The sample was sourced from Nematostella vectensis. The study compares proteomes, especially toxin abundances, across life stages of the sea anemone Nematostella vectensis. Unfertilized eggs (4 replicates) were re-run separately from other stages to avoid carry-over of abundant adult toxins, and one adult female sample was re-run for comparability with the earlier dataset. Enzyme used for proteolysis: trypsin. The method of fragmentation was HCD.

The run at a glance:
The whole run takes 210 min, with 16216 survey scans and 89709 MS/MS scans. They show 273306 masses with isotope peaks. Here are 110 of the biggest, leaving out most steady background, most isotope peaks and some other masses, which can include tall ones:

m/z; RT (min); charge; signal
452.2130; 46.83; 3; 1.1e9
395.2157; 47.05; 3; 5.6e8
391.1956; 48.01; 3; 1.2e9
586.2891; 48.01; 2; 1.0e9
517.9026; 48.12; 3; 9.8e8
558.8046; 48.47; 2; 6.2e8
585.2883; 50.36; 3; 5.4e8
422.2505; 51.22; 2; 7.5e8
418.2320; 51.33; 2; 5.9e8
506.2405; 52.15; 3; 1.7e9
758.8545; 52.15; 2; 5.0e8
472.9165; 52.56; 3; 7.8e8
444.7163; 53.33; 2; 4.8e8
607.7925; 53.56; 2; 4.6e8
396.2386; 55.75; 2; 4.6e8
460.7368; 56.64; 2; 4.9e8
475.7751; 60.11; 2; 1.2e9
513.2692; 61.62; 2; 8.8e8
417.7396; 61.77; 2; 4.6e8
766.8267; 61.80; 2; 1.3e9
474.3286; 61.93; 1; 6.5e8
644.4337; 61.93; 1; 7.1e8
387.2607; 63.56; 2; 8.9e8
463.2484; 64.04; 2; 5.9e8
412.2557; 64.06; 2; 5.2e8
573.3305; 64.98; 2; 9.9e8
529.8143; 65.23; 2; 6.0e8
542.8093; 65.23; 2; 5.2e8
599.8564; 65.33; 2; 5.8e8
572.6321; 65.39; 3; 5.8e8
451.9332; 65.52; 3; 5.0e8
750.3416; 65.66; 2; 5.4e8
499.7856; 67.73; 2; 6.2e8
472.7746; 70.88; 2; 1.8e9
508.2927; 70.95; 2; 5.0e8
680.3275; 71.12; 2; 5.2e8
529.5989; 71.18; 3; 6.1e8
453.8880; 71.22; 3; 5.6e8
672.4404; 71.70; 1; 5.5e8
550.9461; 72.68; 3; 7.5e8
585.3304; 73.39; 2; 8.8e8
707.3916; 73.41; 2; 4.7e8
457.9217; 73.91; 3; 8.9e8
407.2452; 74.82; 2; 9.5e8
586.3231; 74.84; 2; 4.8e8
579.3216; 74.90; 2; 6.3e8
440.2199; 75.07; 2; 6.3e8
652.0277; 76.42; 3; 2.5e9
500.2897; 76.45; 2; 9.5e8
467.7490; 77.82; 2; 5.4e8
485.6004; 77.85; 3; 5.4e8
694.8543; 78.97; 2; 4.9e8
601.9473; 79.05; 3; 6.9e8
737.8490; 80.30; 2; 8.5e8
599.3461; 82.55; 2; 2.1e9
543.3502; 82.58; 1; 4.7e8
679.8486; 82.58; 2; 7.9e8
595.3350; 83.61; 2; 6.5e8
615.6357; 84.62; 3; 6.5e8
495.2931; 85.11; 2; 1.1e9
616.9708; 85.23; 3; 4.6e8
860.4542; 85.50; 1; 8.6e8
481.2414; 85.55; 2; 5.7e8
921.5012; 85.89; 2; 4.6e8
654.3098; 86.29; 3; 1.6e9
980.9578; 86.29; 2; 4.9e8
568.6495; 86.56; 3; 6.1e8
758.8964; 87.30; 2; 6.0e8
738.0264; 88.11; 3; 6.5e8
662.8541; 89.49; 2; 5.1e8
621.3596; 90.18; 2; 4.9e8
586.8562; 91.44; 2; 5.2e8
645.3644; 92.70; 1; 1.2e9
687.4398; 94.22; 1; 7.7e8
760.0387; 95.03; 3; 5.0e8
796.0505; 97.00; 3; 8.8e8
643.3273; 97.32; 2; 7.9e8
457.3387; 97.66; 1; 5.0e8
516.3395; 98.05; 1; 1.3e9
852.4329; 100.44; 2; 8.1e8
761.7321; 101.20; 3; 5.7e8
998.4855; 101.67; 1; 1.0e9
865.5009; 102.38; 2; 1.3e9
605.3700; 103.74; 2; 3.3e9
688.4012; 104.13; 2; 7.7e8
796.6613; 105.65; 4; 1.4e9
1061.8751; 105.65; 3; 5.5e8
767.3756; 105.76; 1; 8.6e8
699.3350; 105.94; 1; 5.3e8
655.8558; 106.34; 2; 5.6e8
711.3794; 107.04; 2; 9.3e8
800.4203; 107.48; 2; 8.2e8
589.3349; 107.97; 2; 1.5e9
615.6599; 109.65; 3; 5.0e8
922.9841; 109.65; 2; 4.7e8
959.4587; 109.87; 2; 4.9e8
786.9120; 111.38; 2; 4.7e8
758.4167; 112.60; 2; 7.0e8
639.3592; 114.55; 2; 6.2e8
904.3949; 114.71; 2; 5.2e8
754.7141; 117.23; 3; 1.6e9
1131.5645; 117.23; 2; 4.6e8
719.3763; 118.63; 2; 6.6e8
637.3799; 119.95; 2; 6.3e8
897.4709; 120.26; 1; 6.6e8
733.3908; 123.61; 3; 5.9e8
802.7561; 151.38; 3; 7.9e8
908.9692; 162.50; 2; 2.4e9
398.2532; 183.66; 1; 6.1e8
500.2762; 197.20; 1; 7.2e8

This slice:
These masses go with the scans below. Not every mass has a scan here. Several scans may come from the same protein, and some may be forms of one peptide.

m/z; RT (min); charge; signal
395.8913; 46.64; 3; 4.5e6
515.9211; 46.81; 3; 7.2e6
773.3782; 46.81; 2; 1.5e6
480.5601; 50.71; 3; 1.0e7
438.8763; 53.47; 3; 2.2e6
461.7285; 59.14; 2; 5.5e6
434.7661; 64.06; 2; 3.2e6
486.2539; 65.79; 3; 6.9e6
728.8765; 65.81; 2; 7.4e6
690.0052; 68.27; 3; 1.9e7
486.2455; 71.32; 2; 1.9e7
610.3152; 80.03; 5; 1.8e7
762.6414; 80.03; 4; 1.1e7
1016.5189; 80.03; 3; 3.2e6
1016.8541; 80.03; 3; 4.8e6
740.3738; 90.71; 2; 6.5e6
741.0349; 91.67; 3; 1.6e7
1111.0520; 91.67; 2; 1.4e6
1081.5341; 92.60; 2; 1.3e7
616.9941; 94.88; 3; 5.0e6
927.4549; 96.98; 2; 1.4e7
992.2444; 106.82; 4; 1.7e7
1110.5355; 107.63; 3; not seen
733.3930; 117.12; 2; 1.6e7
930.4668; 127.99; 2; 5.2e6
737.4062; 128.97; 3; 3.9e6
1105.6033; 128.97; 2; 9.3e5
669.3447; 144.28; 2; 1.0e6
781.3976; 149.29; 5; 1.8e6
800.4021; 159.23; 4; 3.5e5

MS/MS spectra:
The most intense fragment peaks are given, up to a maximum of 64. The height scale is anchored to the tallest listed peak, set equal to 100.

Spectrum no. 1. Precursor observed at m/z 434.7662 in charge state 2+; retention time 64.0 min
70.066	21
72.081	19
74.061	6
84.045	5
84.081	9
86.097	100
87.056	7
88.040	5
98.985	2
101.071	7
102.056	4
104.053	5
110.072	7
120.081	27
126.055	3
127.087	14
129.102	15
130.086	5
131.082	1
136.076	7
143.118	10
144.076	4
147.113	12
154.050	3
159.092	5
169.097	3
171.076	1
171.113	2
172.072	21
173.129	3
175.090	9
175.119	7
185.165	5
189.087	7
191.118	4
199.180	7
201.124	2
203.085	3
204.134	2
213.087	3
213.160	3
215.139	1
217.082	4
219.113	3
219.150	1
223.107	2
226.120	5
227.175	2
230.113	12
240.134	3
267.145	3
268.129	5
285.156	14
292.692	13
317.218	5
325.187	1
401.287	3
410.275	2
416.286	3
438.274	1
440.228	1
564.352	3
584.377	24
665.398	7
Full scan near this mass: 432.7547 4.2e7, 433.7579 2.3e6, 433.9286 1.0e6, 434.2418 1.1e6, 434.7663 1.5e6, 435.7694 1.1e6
ID: NGLPAVGLK, probability 99%
From: Coatomer subunit alpha (NEMVEDRAFT_v1g187173, A7S9A4)
Assignments:
* 70.066 = Imm-P
* 72.081 = Imm-V
* 84.081 = Imm-K-NH3
* 86.097 = Imm-L/I
* 87.056 = a1
* 129.102 = y1-H2O
* 130.086 = y1-NH3
* 143.118 = internal GL-CO
* 144.076 = a2
* 147.113 = y1
* 169.097 = internal PA
* 171.113 = internal GL
* 172.072 = b2
* 267.145 = b3-H2O
* 268.129 = b3-NH3
* 285.156 = b3
* 292.692 = y6 2+
* 317.218 = y3
* 325.187 = internal PAVG
* 416.286 = y4
* 438.274 = internal PAVGL
* 584.377 = y6

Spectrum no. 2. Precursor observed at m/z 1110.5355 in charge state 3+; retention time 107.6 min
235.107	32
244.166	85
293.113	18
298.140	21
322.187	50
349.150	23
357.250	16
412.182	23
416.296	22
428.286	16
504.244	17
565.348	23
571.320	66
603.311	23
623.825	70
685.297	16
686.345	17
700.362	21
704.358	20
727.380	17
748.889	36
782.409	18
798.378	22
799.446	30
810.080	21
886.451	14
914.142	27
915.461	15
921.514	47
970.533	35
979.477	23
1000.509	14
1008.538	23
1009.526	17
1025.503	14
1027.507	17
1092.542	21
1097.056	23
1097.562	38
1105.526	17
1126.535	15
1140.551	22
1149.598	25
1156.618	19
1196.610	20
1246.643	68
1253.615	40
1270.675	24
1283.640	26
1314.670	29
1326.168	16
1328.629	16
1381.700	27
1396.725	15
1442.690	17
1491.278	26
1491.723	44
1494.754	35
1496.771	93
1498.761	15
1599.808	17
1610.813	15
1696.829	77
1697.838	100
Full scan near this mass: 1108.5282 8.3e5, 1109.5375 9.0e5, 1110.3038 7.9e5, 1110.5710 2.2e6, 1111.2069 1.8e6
ID: SFNPAENC[+57.0215]ILLNTSASNPENSVYELHAIPK, probability 99%
From: Coatomer subunit alpha (NEMVEDRAFT_v1g187173, A7S9A4)
Assignments:
* 235.107 = b2
* 244.166 = y2
* 298.140 = internal PAE
* 322.187 = internal LHA
* 349.150 = b3
* 357.250 = y3
* 412.182 = internal NPAE
* 428.286 = y4
* 565.348 = y5
* 685.297 = internal PAENC[+57.0215]I
* 700.362 = y12 2+
* 748.889 = y13 2+
* 970.533 = y8
* 1092.542 = y20 2+
* 1270.675 = y11
* 1381.700 = y12-H2O
* 1496.771 = y13
* 1610.813 = y14
* 1697.838 = y15

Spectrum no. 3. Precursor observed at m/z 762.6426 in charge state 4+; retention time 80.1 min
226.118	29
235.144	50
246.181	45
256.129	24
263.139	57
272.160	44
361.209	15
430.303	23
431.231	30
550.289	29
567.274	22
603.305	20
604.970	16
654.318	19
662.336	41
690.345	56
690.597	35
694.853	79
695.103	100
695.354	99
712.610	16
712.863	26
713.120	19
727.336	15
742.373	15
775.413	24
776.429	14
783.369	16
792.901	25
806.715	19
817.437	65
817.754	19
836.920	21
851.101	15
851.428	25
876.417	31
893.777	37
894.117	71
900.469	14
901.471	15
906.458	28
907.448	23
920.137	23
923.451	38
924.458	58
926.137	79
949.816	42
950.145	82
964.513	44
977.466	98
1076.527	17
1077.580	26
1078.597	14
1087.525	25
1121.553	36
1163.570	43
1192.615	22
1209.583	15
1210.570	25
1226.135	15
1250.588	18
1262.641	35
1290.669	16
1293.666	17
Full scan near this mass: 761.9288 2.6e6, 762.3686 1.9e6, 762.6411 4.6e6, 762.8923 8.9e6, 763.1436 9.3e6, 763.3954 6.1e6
ID: TVAPGATGLDDHLKSPGHTDLFGQSDAIVK, probability 90%
From: Coatomer subunit alpha (NEMVEDRAFT_v1g187173, A7S9A4)
Assignments:
* 226.118 = internal APG
* 246.181 = y2
* 272.160 = b3
* 430.303 = y4
* 694.853 = y27 4+
* 695.103 = y27 4+ 13C
* 695.354 = b21 3+
* 712.610 = y28 4+
* 712.863 = y28 4+ 13C
* 713.120 = y28 4+ 13C2
* 792.901 = y15 2+
* 817.437 = y8
* 851.101 = y24 3+
* 851.428 = y24 3+ 13C
* 893.777 = y26 3+
* 894.117 = y26 3+ 13C
* 900.469 = y17 2+
* 926.137 = y27 3+
* 949.816 = y28 3+
* 950.145 = y28 3+ 13C
* 964.513 = y9
* 977.466 = b20-NH3 2+
* 1077.580 = y10
* 1192.615 = y11
* 1293.666 = y12

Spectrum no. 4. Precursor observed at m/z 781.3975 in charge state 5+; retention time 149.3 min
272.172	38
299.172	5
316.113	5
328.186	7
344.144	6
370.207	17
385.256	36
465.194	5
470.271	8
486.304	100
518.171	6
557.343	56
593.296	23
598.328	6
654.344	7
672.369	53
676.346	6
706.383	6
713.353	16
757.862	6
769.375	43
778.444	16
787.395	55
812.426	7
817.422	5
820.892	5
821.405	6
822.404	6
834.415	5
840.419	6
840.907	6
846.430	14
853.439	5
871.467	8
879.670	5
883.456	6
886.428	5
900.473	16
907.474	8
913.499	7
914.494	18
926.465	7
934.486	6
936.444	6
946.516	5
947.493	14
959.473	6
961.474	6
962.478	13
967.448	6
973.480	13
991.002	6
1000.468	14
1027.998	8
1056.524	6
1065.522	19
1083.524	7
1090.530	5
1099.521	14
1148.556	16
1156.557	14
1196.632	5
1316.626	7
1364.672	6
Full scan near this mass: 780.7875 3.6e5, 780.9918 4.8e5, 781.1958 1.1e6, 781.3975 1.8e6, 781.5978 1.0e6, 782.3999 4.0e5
ID: ALGQGPLAYLTAASHGLTEEAEDIKSTFELDDATLPR selected as M+2, probability 90%
From: Coatomer subunit alpha (NEMVEDRAFT_v1g187173, A7S9A4)
Assignments:
* 272.172 = y2
* 299.172 = internal LGQ
* 316.113 = internal AED
* 344.144 = internal LDD
* 370.207 = b4
* 385.256 = y3
* 486.304 = y4
* 557.343 = y5
* 672.369 = y6
* 769.375 = y7-H2O
* 787.395 = y7
* 846.430 = b25 3+
* 853.439 = b18-NH3 2+
* 871.467 = b9
* 883.456 = y8-NH3
* 900.473 = y8
* 991.002 = b20 2+
* 1148.556 = b23 2+
* 1364.672 = y12

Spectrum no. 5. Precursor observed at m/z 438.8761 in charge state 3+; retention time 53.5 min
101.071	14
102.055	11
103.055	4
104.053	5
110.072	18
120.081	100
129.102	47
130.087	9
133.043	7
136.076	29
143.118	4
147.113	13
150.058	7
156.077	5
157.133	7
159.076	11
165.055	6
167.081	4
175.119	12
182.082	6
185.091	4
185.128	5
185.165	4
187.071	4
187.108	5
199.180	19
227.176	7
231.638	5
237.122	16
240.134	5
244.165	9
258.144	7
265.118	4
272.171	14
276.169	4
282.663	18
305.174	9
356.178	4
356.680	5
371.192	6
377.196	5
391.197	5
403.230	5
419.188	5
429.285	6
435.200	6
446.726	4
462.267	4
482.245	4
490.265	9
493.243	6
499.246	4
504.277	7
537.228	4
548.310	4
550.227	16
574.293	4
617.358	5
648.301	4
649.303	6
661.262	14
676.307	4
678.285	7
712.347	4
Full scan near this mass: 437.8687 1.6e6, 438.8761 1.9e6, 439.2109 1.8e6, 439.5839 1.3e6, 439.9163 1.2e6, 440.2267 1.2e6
ID: FKDVFQDC[+57.0215]QK, probability 99%
From: RanBD1 domain-containing protein (NEMVEDRAFT_v1g185023, A7S303)
Assignments:
* 101.071 = Imm-Q
* 120.081 = Imm-F
* 129.102 = y1-H2O
* 130.087 = y1-NH3
* 133.043 = Imm-C(cam)
* 147.113 = y1
* 237.122 = b4-NH3 2+
* 258.144 = y2-NH3
* 276.169 = b2
* 391.197 = b3
* 435.200 = y3
* 462.267 = a4
* 490.265 = b4
* 550.227 = y4
* 661.262 = y5-NH3
* 678.285 = y5

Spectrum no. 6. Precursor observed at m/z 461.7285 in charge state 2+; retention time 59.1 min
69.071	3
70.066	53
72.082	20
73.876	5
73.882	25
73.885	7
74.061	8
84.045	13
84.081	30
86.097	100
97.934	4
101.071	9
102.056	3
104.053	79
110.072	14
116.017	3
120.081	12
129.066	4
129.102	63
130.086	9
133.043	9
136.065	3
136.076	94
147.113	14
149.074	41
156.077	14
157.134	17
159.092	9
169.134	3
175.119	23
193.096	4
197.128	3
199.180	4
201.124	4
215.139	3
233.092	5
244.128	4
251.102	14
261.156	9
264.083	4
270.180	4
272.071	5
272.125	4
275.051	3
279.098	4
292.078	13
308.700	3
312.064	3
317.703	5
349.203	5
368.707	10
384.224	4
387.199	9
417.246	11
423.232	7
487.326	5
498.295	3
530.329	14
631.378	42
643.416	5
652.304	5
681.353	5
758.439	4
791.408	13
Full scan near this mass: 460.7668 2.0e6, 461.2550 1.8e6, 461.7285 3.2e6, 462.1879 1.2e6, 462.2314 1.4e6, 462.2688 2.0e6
ID: MC[+57.0215]TLLER, probability 99%
From: Coatomer subunit alpha (NEMVEDRAFT_v1g187173, A7S9A4)
Assignments:
* 74.061 = Imm-T
* 84.045 = Imm-E-H2O
* 86.097 = Imm-L/I
* 102.056 = Imm-E
* 104.053 = Imm-M
* 133.043 = Imm-C(cam)
* 175.119 = y1
* 264.083 = a2
* 292.078 = b2
* 387.199 = y6-H2O 2+
* 417.246 = y3
* 530.329 = y4
* 631.378 = y5
* 791.408 = y6

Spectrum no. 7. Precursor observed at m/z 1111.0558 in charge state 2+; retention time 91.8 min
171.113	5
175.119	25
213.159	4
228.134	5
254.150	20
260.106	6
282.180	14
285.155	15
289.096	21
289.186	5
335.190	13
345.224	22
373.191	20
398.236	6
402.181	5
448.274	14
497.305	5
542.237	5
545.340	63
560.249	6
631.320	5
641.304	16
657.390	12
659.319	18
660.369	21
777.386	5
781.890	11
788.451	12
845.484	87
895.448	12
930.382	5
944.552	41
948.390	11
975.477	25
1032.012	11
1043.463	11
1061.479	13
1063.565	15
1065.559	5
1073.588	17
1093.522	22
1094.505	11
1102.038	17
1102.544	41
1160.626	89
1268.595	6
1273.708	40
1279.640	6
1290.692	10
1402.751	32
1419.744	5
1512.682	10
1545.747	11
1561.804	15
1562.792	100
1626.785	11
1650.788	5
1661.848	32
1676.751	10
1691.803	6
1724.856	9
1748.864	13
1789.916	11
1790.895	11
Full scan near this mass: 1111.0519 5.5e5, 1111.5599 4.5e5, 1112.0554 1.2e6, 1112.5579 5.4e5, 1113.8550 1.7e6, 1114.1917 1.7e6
ID: GTLC[+57.0215]QVC[+57.0215]EISEVGKDSIGLR, probability 99%
From: Coatomer subunit alpha (NEMVEDRAFT_v1g187173, A7S9A4)
Assignments:
* 175.119 = y1
* 228.134 = internal QV
* 254.150 = b3-H2O
* 260.106 = internal VC[+57.0215]
* 289.096 = internal C[+57.0215]Q
* 345.224 = y3
* 402.181 = internal LC[+57.0215]Q
* 542.237 = b5-H2O
* 545.340 = y5
* 560.249 = b5
* 631.320 = a6
* 641.304 = b6-H2O
* 659.319 = b6
* 660.369 = y6
* 781.890 = y14 2+
* 788.451 = y7
* 845.484 = y8
* 895.448 = y16 2+
* 930.382 = b8-H2O
* 944.552 = y9
* 948.390 = b8
* 975.477 = y17 2+
* 1032.012 = y18 2+
* 1043.463 = b9-H2O
* 1061.479 = b9
* 1073.588 = y10
* 1102.038 = precursor-H2O 2+
* 1102.544 = precursor-NH3 2+
* 1160.626 = y11
* 1273.708 = y12
* 1402.751 = y13
* 1545.747 = y14-NH3
* 1562.792 = y14
* 1661.848 = y15
* 1676.751 = b15
* 1789.916 = y16
Probable co-eluting peptide: GLNLVVLDC[+57.0215]ETVNHPTQLAK, charge 2, m/z 1111.09; its peaks: b2 171.113, b3 285.155, b4 398.236, b5 497.305, y6 657.390, y15 1724.856

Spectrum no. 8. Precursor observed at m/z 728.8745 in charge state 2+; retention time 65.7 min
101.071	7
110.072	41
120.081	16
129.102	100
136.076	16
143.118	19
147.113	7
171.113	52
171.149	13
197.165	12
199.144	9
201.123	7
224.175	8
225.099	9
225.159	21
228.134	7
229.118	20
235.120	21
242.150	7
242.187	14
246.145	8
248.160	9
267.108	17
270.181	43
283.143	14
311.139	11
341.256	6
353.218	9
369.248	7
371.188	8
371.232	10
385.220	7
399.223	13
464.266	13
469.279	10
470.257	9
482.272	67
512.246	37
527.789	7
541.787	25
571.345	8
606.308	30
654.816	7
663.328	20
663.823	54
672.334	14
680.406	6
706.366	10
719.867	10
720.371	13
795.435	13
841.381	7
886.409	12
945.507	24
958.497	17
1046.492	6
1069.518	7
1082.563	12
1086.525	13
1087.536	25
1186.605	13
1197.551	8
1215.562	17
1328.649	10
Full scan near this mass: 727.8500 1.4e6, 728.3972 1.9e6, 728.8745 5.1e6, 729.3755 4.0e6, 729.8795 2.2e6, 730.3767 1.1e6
ID: KLESLC[+57.0215]TIHENI, probability 99%
From: Coatomer subunit alpha (NEMVEDRAFT_v1g187173, A7S9A4)
Assignments:
* 110.072 = Imm-H
* 224.175 = b2-H2O
* 225.159 = b2-NH3
* 228.134 = y2-H2O
* 229.118 = y2-NH3
* 242.187 = b2
* 246.145 = y2
* 353.218 = b3-H2O
* 371.232 = b3
* 512.246 = y4
* 541.787 = b9 2+
* 571.345 = b5
* 606.308 = b10 2+
* 654.816 = b11-NH3 2+
* 663.328 = b11 2+
* 719.867 = precursor-H2O 2+
* 720.371 = precursor-NH3 2+
* 886.409 = y7
* 945.507 = b8
* 1082.563 = b9
* 1086.525 = y9
* 1197.551 = y10-H2O
* 1215.562 = y10
* 1328.649 = y11

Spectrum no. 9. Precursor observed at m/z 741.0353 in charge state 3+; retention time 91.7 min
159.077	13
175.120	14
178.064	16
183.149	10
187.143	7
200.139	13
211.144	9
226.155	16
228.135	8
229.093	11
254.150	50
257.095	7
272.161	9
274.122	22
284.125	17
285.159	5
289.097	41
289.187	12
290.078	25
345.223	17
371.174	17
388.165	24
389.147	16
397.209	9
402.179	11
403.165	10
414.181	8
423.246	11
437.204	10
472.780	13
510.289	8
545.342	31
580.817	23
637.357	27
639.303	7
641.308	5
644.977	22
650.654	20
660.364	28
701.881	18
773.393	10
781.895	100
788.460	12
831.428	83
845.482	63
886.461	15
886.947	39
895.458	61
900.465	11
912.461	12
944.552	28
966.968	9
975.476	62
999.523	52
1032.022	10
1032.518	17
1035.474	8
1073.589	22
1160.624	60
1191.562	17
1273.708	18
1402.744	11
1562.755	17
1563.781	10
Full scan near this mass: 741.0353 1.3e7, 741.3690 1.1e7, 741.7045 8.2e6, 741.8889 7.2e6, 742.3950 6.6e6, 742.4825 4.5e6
Same neutral mass as scan 7, in a different charge state and at about the same time. The peaks in common include scan 7's y10, y11, y12, y13, y14 2+, y16 2+, y17 2+ and y18 2+.
ID: GTLC[+57.0215]QVC[+57.0215]EISEVGKDSIGLR, probability 99%
From: Coatomer subunit alpha (NEMVEDRAFT_v1g187173, A7S9A4)
Assignments:
* 159.077 = b2
* 175.120 = y1
* 200.139 = internal QV-CO
* 228.135 = internal QV
* 254.150 = b3-H2O
* 272.161 = b3
* 274.122 = internal LC[+57.0215]
* 289.097 = internal C[+57.0215]Q
* 290.078 = internal C[+57.0215]E
* 345.223 = y3
* 388.165 = internal C[+57.0215]QV
* 389.147 = internal VC[+57.0215]E
* 402.179 = internal LC[+57.0215]Q
* 403.165 = internal C[+57.0215]EI
* 414.181 = b4-H2O
* 423.246 = y8 2+
* 472.780 = y9 2+
* 545.342 = y5
* 580.817 = y11 2+
* 637.357 = y12 2+
* 641.308 = b6-H2O
* 650.654 = y17 3+
* 660.364 = y6
* 701.881 = y13 2+
* 773.393 = y14-NH3 2+
* 781.895 = y14 2+
* 788.460 = y7
* 831.428 = y15 2+
* 845.482 = y8
* 886.461 = y16-H2O 2+
* 886.947 = y16-NH3 2+
* 895.458 = y16 2+
* 944.552 = y9
* 966.968 = y17-NH3 2+
* 975.476 = y17 2+
* 1032.022 = y18 2+
* 1032.518 = y18 2+ 13C
* 1073.589 = y10
* 1160.624 = y11
* 1273.708 = y12
* 1402.744 = y13

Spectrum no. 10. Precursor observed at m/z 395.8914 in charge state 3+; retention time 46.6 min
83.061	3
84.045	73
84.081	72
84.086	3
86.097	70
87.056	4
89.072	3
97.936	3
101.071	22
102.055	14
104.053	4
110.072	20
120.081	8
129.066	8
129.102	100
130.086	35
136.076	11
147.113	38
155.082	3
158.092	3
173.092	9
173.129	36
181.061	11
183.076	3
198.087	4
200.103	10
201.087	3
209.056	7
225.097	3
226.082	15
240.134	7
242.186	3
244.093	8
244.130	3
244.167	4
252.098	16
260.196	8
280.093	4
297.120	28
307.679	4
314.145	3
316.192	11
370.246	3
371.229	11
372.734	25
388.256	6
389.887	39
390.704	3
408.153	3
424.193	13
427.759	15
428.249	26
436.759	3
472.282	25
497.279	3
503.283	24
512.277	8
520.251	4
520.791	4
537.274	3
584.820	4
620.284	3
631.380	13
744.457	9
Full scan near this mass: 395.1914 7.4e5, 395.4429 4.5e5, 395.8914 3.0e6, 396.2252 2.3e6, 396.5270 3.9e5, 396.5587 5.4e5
ID: no reliable match

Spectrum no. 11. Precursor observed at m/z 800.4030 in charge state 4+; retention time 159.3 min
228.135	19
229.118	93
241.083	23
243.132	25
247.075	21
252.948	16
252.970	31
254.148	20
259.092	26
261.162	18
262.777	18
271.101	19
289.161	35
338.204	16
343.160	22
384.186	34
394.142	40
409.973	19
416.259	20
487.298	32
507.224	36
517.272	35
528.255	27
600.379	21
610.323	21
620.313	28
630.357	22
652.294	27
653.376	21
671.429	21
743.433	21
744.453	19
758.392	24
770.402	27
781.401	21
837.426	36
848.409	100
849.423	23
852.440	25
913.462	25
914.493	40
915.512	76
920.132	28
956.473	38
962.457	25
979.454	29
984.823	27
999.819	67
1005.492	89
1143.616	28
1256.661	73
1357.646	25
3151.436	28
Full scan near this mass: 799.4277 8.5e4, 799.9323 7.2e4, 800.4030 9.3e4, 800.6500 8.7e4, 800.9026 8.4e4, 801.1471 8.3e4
ID: unidentified

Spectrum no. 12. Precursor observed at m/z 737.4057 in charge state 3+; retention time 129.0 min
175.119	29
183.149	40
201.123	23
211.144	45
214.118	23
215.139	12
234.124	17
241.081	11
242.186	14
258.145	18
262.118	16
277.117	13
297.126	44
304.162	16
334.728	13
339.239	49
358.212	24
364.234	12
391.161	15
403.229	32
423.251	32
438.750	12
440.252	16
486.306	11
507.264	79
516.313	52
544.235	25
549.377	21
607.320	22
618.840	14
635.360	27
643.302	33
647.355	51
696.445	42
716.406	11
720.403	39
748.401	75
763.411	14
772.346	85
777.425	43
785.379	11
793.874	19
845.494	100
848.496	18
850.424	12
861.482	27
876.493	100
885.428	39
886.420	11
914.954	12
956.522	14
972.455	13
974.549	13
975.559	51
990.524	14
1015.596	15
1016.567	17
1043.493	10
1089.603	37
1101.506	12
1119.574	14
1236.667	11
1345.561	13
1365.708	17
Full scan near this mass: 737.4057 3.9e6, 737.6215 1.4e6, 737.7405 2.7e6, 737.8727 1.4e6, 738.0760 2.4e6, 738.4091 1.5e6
ID: LLHDQIGVVNFEPLKPLFM, probability 99%
From: Coatomer subunit alpha (NEMVEDRAFT_v1g187173, A7S9A4)
Assignments:
* 297.126 = y2
* 304.162 = b5 2+
* 339.239 = internal PLK
* 358.212 = internal PLF
* 364.234 = b3
* 391.161 = internal NFE
* 423.251 = y7 2+
* 438.750 = b8 2+
* 486.306 = internal KPLF
* 507.264 = y4
* 549.377 = internal PLKPL
* 607.320 = b5
* 618.840 = b11 2+
* 635.360 = y5
* 696.445 = internal PLKPLF
* 720.403 = b6
* 777.425 = b7
* 845.494 = y7
* 848.496 = a8
* 876.493 = b8
* 956.522 = y8-H2O
* 975.559 = b9
* 1089.603 = b10
* 1236.667 = b11
* 1365.708 = b12

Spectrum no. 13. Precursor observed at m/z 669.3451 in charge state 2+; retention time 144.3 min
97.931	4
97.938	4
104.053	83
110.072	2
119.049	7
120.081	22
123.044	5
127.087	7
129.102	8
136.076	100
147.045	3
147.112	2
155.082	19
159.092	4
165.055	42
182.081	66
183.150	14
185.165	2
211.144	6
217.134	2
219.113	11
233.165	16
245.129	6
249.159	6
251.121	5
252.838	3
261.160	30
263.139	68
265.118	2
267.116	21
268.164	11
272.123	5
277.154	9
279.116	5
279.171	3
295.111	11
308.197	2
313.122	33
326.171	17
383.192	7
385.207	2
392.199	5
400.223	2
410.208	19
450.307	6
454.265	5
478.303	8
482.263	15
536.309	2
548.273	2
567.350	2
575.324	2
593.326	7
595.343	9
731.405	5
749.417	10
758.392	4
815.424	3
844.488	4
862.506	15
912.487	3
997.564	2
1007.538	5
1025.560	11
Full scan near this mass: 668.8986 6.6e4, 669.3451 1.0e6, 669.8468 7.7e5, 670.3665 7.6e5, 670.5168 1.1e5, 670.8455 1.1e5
ID: GPLPIDGVLYMY, probability 99%
From: CTHRC1 C-terminal domain-containing protein (NEMVEDRAFT_v1g207415, A7S663)
Assignments:
* 104.053 = Imm-M
* 127.087 = a2
* 136.076 = Imm-Y
* 155.082 = b2
* 182.081 = y1
* 183.150 = internal PL-CO
* 211.144 = internal PL
* 249.159 = internal LY-CO
* 268.164 = b3
* 272.123 = internal DGV
* 277.154 = internal LY
* 295.111 = y2-H2O
* 308.197 = internal PLP
* 313.122 = y2
* 326.171 = internal PID
* 383.192 = internal PIDG
* 385.207 = internal IDGV
* 450.307 = a5
* 478.303 = b5
* 482.263 = internal PIDGV
* 536.309 = internal PLPID
* 575.324 = b6-H2O
* 593.326 = b6
* 595.343 = internal PIDGVL
* 731.405 = b8-H2O
* 749.417 = b8
* 844.488 = b9-H2O
* 862.506 = b9
* 1025.560 = b10

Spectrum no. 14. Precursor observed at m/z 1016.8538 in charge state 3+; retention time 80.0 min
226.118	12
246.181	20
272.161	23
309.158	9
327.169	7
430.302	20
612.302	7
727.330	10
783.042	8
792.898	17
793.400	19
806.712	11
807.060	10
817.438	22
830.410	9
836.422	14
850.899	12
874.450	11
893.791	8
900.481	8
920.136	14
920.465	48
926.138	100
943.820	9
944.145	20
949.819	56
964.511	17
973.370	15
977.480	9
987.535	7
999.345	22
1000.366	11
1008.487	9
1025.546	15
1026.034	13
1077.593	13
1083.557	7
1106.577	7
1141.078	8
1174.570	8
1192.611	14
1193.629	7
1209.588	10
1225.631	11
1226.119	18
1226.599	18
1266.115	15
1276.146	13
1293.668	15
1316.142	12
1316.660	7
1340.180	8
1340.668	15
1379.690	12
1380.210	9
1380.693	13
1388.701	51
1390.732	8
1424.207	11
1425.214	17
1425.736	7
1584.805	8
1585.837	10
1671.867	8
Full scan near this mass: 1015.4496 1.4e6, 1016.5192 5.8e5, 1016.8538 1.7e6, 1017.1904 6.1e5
ID: TVAPGATGLDDHLKSPGHTDLFGQSDAIVK selected as M+1, probability 99%
From: Coatomer subunit alpha (NEMVEDRAFT_v1g187173, A7S9A4)
Assignments:
* 226.118 = internal APG
* 246.181 = y2
* 272.161 = b3
* 327.169 = internal PGAT
* 430.302 = y4
* 792.898 = y15 2+
* 793.400 = y15 2+ 13C
* 817.438 = y8
* 836.422 = y16 2+
* 900.481 = y17 2+
* 926.138 = y27 3+
* 949.819 = y28 3+
* 964.511 = y9
* 977.480 = b20-NH3 2+
* 1025.546 = y19 2+
* 1077.593 = y10
* 1192.611 = y11
* 1225.631 = y23 2+
* 1276.146 = y24 2+
* 1293.668 = y12
* 1340.180 = y26 2+
* 1379.690 = y27-H2O 2+
* 1388.701 = y27 2+
* 1424.207 = y28 2+
* 1584.805 = y15

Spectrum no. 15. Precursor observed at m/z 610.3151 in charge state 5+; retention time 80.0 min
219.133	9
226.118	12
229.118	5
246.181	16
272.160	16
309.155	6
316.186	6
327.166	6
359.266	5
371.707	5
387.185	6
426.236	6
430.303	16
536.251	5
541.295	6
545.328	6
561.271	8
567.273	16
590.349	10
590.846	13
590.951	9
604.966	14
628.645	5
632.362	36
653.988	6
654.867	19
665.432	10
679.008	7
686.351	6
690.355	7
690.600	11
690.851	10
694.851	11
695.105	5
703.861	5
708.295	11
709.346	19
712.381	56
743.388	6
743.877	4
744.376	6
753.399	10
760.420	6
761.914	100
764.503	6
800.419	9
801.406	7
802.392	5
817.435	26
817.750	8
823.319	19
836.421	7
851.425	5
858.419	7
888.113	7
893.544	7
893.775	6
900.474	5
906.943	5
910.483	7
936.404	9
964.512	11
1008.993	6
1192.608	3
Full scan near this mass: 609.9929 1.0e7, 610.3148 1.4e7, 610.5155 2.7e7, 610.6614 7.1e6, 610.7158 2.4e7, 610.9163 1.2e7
Same neutral mass as scan 3, at another charge and at about the same time. The peaks in common include scan 3's b3, y2, y4, y8, y9, y11, y17 2+ and y26 3+.
ID: TVAPGATGLDDHLKSPGHTDLFGQSDAIVK, probability 99%
From: Coatomer subunit alpha (NEMVEDRAFT_v1g187173, A7S9A4)
Assignments:
* 226.118 = internal APG
* 246.181 = y2
* 272.160 = b3
* 327.166 = internal PGAT
* 359.266 = y3
* 371.707 = y7-H2O 2+
* 387.185 = internal TGLD
* 426.236 = b5
* 430.303 = y4
* 545.328 = y5
* 632.362 = y6
* 743.388 = y7-NH3
* 744.376 = y14 2+
* 760.420 = y7
* 800.419 = y8-NH3
* 817.435 = y8
* 836.421 = y16 2+
* 893.775 = y26 3+
* 900.474 = y17 2+
* 964.512 = y9
* 1192.608 = y11

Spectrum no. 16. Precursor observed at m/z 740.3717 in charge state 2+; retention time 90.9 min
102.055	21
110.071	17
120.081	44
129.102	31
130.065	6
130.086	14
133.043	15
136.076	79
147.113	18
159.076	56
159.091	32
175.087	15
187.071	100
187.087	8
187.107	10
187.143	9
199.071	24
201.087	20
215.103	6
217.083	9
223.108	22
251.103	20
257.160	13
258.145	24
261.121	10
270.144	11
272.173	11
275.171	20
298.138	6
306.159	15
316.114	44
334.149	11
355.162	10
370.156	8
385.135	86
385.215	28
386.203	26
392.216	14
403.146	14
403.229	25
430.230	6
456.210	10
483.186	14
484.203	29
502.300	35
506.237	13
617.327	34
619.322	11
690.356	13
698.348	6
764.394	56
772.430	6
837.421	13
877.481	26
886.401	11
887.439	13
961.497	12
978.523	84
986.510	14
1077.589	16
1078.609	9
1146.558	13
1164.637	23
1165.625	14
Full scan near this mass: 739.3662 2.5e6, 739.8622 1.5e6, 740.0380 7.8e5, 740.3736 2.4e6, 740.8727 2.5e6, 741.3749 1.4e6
ID: DAESVTLFDVQQK, probability 99%
From: Coatomer subunit alpha (NEMVEDRAFT_v1g187173, A7S9A4)
Assignments:
* 102.055 = Imm-E
* 120.081 = Imm-F
* 129.102 = y1-H2O
* 130.086 = y1-NH3
* 147.113 = y1
* 159.076 = a2
* 187.071 = b2
* 187.107 = internal SV
* 199.071 = internal ES-H2O
* 201.087 = internal AE
* 215.103 = internal DV
* 217.083 = internal ES
* 257.160 = y2-H2O
* 258.145 = y2-NH3
* 275.171 = y2
* 316.114 = b3
* 385.135 = b4-H2O
* 386.203 = y3-NH3
* 403.146 = b4
* 403.229 = y3
* 484.203 = b5-H2O
* 502.300 = y4
* 617.327 = y5
* 764.394 = y6
* 877.481 = y7
* 961.497 = y8-NH3
* 978.523 = y8
* 1077.589 = y9
* 1164.637 = y10

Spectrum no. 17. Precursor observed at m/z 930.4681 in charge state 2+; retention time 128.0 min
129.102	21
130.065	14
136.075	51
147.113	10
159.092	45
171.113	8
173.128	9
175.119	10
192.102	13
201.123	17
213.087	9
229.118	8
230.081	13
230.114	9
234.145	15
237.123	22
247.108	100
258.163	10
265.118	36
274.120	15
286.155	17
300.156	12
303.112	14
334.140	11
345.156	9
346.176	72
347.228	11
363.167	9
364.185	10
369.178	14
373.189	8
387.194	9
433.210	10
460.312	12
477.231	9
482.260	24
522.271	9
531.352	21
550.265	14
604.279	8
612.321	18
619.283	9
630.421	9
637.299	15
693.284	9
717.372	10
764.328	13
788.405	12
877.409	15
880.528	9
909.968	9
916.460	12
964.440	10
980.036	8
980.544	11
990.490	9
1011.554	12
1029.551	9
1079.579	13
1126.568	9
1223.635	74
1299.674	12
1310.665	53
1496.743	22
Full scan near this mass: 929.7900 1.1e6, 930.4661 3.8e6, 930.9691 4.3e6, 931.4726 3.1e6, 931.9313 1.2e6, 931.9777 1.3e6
ID: YTVWSPDMSYVALLSK, probability 99%
From: Coatomer subunit alpha (NEMVEDRAFT_v1g187173, A7S9A4)
Assignments:
* 129.102 = y1-H2O
* 136.075 = Imm-Y
* 147.113 = y1
* 159.092 = Imm-W
* 171.113 = internal VA
* 173.128 = internal TV-CO
* 201.123 = internal TV
* 213.087 = internal PD
* 234.145 = y2
* 237.123 = a2
* 247.108 = b2-H2O
* 265.118 = b2
* 274.120 = internal WS
* 286.155 = internal VW
* 346.176 = b3-H2O
* 347.228 = y3
* 364.185 = b3
* 373.189 = internal VWS
* 460.312 = y4
* 522.271 = a4
* 531.352 = y5
* 550.265 = b4
* 612.321 = y11 2+
* 619.283 = b5-H2O
* 630.421 = y6
* 637.299 = b5
* 1011.554 = y9
* 1223.635 = y11
* 1310.665 = y12
* 1496.743 = y13

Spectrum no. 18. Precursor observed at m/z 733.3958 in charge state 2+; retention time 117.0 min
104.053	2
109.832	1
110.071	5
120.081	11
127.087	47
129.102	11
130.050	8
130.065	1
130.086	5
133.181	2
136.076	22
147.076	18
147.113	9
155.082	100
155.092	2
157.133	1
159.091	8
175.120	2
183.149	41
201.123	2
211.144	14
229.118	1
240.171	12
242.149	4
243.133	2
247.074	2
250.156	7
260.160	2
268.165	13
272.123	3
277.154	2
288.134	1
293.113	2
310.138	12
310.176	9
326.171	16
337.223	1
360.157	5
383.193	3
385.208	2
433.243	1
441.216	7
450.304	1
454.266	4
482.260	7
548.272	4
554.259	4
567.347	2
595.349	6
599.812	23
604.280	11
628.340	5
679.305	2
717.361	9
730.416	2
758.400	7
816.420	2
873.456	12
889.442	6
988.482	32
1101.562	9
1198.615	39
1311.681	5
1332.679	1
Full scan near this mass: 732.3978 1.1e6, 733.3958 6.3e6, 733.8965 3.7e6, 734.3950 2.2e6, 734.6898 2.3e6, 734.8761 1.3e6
Relative to scan 13, the neutral mass is about 128.10 Da heavier. The peaks in common include that scan's b2 and b3. Shifted by that mass: that scan's y1 to 310.176 (y2 here), y2 to 441.216 (y3 here).
ID: GPLPIDGVLYMYK, probability 90%
From: CTHRC1 C-terminal domain-containing protein (NEMVEDRAFT_v1g207415, A7S663)
Assignments:
* 104.053 = Imm-M
* 127.087 = a2
* 129.102 = y1-H2O
* 130.086 = y1-NH3
* 136.076 = Imm-Y
* 147.113 = y1
* 155.082 = b2
* 183.149 = internal PL-CO
* 201.123 = internal ID-CO
* 211.144 = internal PL
* 229.118 = internal ID
* 240.171 = a3
* 250.156 = b3-H2O
* 268.165 = b3
* 272.123 = internal DGV
* 277.154 = internal LY
* 310.176 = y2
* 326.171 = internal PID
* 383.193 = internal PIDG
* 385.208 = internal IDGV
* 433.243 = internal GVLY
* 441.216 = y3
* 482.260 = internal PIDGV
* 595.349 = internal PIDGVL
* 599.812 = y10 2+
* 604.280 = y4
* 717.361 = y5
* 873.456 = y7
* 988.482 = y8
* 1101.562 = y9
* 1198.615 = y10

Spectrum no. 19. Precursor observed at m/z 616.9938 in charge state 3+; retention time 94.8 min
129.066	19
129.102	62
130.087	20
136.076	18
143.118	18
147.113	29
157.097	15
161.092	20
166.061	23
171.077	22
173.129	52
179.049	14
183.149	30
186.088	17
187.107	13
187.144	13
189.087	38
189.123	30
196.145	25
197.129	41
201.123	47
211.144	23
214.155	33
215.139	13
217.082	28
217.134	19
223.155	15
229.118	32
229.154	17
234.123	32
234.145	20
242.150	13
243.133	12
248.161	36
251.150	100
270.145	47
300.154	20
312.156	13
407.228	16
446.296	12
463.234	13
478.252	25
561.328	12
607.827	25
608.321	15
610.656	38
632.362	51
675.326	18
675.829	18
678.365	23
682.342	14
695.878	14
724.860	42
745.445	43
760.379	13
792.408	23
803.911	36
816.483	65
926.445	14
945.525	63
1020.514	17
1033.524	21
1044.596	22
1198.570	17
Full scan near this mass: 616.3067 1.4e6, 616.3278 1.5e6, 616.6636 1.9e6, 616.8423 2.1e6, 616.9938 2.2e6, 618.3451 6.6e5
ID: QISELEKDLNSLTETK selected as M+1, probability 99%
From: THO complex subunit 7 homolog (thoc7, A7RX34)
Assignments:
* 129.102 = y1-H2O
* 130.087 = y1-NH3
* 147.113 = y1
* 214.155 = a2
* 242.150 = b2
* 248.161 = y2
* 312.156 = b3-NH3
* 463.234 = b8-H2O 2+
* 478.252 = y4
* 610.656 = precursor-H2O 3+
* 678.365 = y6
* 682.342 = b6-H2O
* 695.878 = y12 2+
* 792.408 = y7
* 803.911 = y14 2+
* 926.445 = b8-NH3
* 1020.514 = y9

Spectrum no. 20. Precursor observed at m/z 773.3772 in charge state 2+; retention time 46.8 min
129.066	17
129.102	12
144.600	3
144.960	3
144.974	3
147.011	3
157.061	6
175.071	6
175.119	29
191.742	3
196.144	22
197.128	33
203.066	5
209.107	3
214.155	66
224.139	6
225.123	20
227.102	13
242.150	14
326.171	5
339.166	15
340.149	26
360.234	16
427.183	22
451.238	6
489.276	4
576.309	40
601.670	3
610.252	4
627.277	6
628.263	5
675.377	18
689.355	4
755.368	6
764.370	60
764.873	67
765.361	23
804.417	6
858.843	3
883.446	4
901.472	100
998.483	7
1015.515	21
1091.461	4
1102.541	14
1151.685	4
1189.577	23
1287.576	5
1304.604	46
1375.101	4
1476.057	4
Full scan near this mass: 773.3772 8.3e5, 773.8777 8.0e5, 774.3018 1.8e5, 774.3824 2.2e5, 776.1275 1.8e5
ID: QIDSSNPEVSEGKR, probability 99%
From: Coatomer subunit alpha (NEMVEDRAFT_v1g187173, A7S9A4)
Assignments:
* 157.061 = internal SS-H2O
* 175.071 = internal SS
* 175.119 = y1
* 203.066 = internal DS
* 214.155 = a2
* 224.139 = b2-H2O
* 225.123 = b2-NH3
* 227.102 = internal PE
* 242.150 = b2
* 326.171 = internal PEV
* 339.166 = b3-H2O
* 340.149 = b3-NH3
* 360.234 = y3
* 427.183 = b4-NH3
* 451.238 = y8 2+
* 489.276 = y4
* 576.309 = y5
* 627.277 = b6-H2O
* 628.263 = b6-NH3
* 675.377 = y6
* 764.370 = precursor-H2O 2+
* 764.873 = precursor-H2O 2+ 13C
* 804.417 = y7
* 901.472 = y8
* 998.483 = y9-NH3
* 1015.515 = y9
* 1102.541 = y10
* 1189.577 = y11
* 1287.576 = y12-NH3
* 1304.604 = y12

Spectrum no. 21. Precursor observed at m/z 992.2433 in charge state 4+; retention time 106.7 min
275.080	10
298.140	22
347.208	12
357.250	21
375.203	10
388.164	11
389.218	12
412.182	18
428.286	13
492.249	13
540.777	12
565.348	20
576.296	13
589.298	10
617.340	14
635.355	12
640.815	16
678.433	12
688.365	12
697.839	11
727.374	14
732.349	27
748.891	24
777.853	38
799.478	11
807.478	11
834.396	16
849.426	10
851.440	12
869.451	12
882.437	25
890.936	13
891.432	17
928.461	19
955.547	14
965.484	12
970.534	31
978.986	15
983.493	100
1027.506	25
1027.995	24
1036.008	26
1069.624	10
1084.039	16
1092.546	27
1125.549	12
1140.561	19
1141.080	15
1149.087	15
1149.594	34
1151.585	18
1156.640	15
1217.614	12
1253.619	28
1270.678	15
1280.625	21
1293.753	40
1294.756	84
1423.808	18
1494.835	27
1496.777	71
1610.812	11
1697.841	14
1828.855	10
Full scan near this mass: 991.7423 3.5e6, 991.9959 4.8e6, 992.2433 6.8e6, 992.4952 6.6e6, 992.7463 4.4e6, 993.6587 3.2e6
ID: TPVHSLSFNPAENC[+57.0215]ILLNTSASNPENSVYELHAIPK selected as M+2, probability 98%
From: Coatomer subunit alpha (NEMVEDRAFT_v1g187173, A7S9A4)
Assignments:
* 275.080 = internal NC[+57.0215]
* 298.140 = internal PAE
* 357.250 = y3
* 388.164 = internal NC[+57.0215]I
* 412.182 = internal NPAE
* 428.286 = y4
* 492.249 = b9 2+
* 540.777 = b10 2+
* 565.348 = y5
* 576.296 = b11 2+
* 617.340 = b6-H2O
* 635.355 = b6
* 640.815 = b12 2+
* 678.433 = y6
* 697.839 = b13 2+
* 748.891 = y13 2+
* 777.853 = b14 2+
* 807.478 = y7
* 834.396 = b15 2+
* 849.426 = y15 2+
* 851.440 = b8-H2O
* 869.451 = b8
* 890.936 = b16 2+
* 891.432 = b16 2+ 13C
* 928.461 = y17 2+
* 965.484 = b9-H2O
* 970.534 = y8
* 978.986 = y18 2+
* 983.493 = b9
* 1036.008 = y19 2+
* 1084.039 = y20-NH3 2+
* 1092.546 = y20 2+
* 1125.549 = b21-NH3 2+
* 1149.087 = y21 2+
* 1149.594 = y21 2+ 13C
* 1151.585 = b11
* 1156.640 = y10
* 1270.678 = y11
* 1280.625 = b12
* 1496.777 = y13
* 1610.812 = y14
* 1697.841 = y15

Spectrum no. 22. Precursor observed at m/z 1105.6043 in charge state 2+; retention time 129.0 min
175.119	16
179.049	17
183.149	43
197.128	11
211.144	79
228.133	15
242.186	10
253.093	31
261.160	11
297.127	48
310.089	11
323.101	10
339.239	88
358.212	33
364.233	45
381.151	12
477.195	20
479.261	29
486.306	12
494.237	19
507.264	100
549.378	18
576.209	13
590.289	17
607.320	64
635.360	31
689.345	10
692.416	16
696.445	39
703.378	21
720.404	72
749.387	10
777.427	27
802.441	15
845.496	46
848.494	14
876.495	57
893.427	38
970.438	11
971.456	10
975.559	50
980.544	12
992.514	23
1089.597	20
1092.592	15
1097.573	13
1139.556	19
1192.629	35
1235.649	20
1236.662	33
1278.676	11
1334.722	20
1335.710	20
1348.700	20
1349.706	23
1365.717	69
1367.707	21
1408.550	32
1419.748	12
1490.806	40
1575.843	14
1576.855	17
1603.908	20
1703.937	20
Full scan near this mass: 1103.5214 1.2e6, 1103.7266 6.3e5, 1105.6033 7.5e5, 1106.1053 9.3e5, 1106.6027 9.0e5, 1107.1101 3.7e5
Same neutral mass as scan 12, in a different charge state and at about the same time. The peaks in common include that scan's b9, b10, b11, b12, y2, y4, y5 and y7.
ID: LLHDQIGVVNFEPLKPLFM, probability 99%
From: Coatomer subunit alpha (NEMVEDRAFT_v1g187173, A7S9A4)
Assignments:
* 183.149 = internal PL-CO
* 211.144 = internal PL
* 242.186 = internal LK
* 253.093 = internal HD
* 261.160 = internal LF
* 297.127 = y2
* 339.239 = internal PLK
* 358.212 = internal PLF
* 364.233 = b3
* 381.151 = internal HDQ
* 479.261 = b4
* 486.306 = internal KPLF
* 494.237 = internal LHDQ
* 507.264 = y4
* 549.378 = internal PLKPL
* 590.289 = b5-NH3
* 607.320 = b5
* 635.360 = y5
* 696.445 = internal PLKPLF
* 703.378 = b6-NH3
* 720.404 = b6
* 777.427 = b7
* 802.441 = y14 2+
* 845.496 = y7
* 848.494 = a8
* 876.495 = b8
* 975.559 = b9
* 992.514 = y17 2+
* 1089.597 = b10
* 1235.649 = y10
* 1236.662 = b11
* 1334.722 = y11
* 1348.700 = b12-NH3
* 1349.706 = b12-NH3 13C
* 1365.717 = b12
* 1490.806 = y13
* 1575.843 = b14
* 1576.855 = b14 13C
* 1603.908 = y14
* 1703.937 = b15

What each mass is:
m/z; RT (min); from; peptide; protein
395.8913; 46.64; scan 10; unassigned; -
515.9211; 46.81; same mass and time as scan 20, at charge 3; QIDSSNPEVSEGKR; Coatomer subunit alpha (A7S9A4)
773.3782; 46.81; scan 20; QIDSSNPEVSEGKR; Coatomer subunit alpha (A7S9A4)
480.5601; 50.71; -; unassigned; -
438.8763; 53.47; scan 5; FKDVFQDC[+57.0215]QK; RanBD1 domain-containing protein (A7S303)
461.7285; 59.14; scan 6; MC[+57.0215]TLLER; Coatomer subunit alpha (A7S9A4)
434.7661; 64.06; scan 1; NGLPAVGLK; Coatomer subunit alpha (A7S9A4)
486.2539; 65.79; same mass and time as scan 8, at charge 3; KLESLC[+57.0215]TIHENI; Coatomer subunit alpha (A7S9A4)
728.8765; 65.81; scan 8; KLESLC[+57.0215]TIHENI; Coatomer subunit alpha (A7S9A4)
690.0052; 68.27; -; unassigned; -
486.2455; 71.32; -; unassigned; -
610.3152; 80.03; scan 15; TVAPGATGLDDHLKSPGHTDLFGQSDAIVK; Coatomer subunit alpha (A7S9A4)
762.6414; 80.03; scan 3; TVAPGATGLDDHLKSPGHTDLFGQSDAIVK; Coatomer subunit alpha (A7S9A4)
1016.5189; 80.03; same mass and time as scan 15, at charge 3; TVAPGATGLDDHLKSPGHTDLFGQSDAIVK; Coatomer subunit alpha (A7S9A4)
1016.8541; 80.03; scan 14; TVAPGATGLDDHLKSPGHTDLFGQSDAIVK selected as M+1; Coatomer subunit alpha (A7S9A4)
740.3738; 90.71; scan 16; DAESVTLFDVQQK; Coatomer subunit alpha (A7S9A4)
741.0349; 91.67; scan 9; GTLC[+57.0215]QVC[+57.0215]EISEVGKDSIGLR; Coatomer subunit alpha (A7S9A4)
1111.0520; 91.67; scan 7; GTLC[+57.0215]QVC[+57.0215]EISEVGKDSIGLR; Coatomer subunit alpha (A7S9A4)
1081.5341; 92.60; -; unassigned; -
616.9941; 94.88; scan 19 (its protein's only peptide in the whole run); QISELEKDLNSLTETK selected as M+1; thoc7 (rests on one peptide)
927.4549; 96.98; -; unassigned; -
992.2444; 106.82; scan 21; TPVHSLSFNPAENC[+57.0215]ILLNTSASNPENSVYELHAIPK selected as M+2; Coatomer subunit alpha (A7S9A4)
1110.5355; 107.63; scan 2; SFNPAENC[+57.0215]ILLNTSASNPENSVYELHAIPK; Coatomer subunit alpha (A7S9A4)
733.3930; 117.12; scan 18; GPLPIDGVLYMYK; CTHRC1 C-terminal domain-containing protein (A7S663)
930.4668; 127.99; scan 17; YTVWSPDMSYVALLSK; Coatomer subunit alpha (A7S9A4)
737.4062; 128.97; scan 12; LLHDQIGVVNFEPLKPLFM; Coatomer subunit alpha (A7S9A4)
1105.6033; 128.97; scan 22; LLHDQIGVVNFEPLKPLFM; Coatomer subunit alpha (A7S9A4)
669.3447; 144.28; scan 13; GPLPIDGVLYMY; CTHRC1 C-terminal domain-containing protein (A7S663)
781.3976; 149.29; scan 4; ALGQGPLAYLTAASHGLTEEAEDIKSTFELDDATLPR selected as M+2; Coatomer subunit alpha (A7S9A4)
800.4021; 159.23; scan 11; unassigned; -

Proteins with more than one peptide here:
- Scans 1, 2, 3, 4, 6, 7, 8, 9, 12, 14, 15, 16, 17, 20, 21 and 22: 12 peptides of Coatomer subunit alpha (NEMVEDRAFT_v1g187173, A7S9A4). These scans cover residues 40-46, 171-200, 366-415, 471-483, 496-511, 520-531, 754-790, 942-960, 994-1002 and 1198-1217 of its 1224 residues.
- Scans 13 and 18: 2 peptides of CTHRC1 C-terminal domain-containing protein (NEMVEDRAFT_v1g207415, A7S663). These scans cover residues 156-168 of its 232 residues.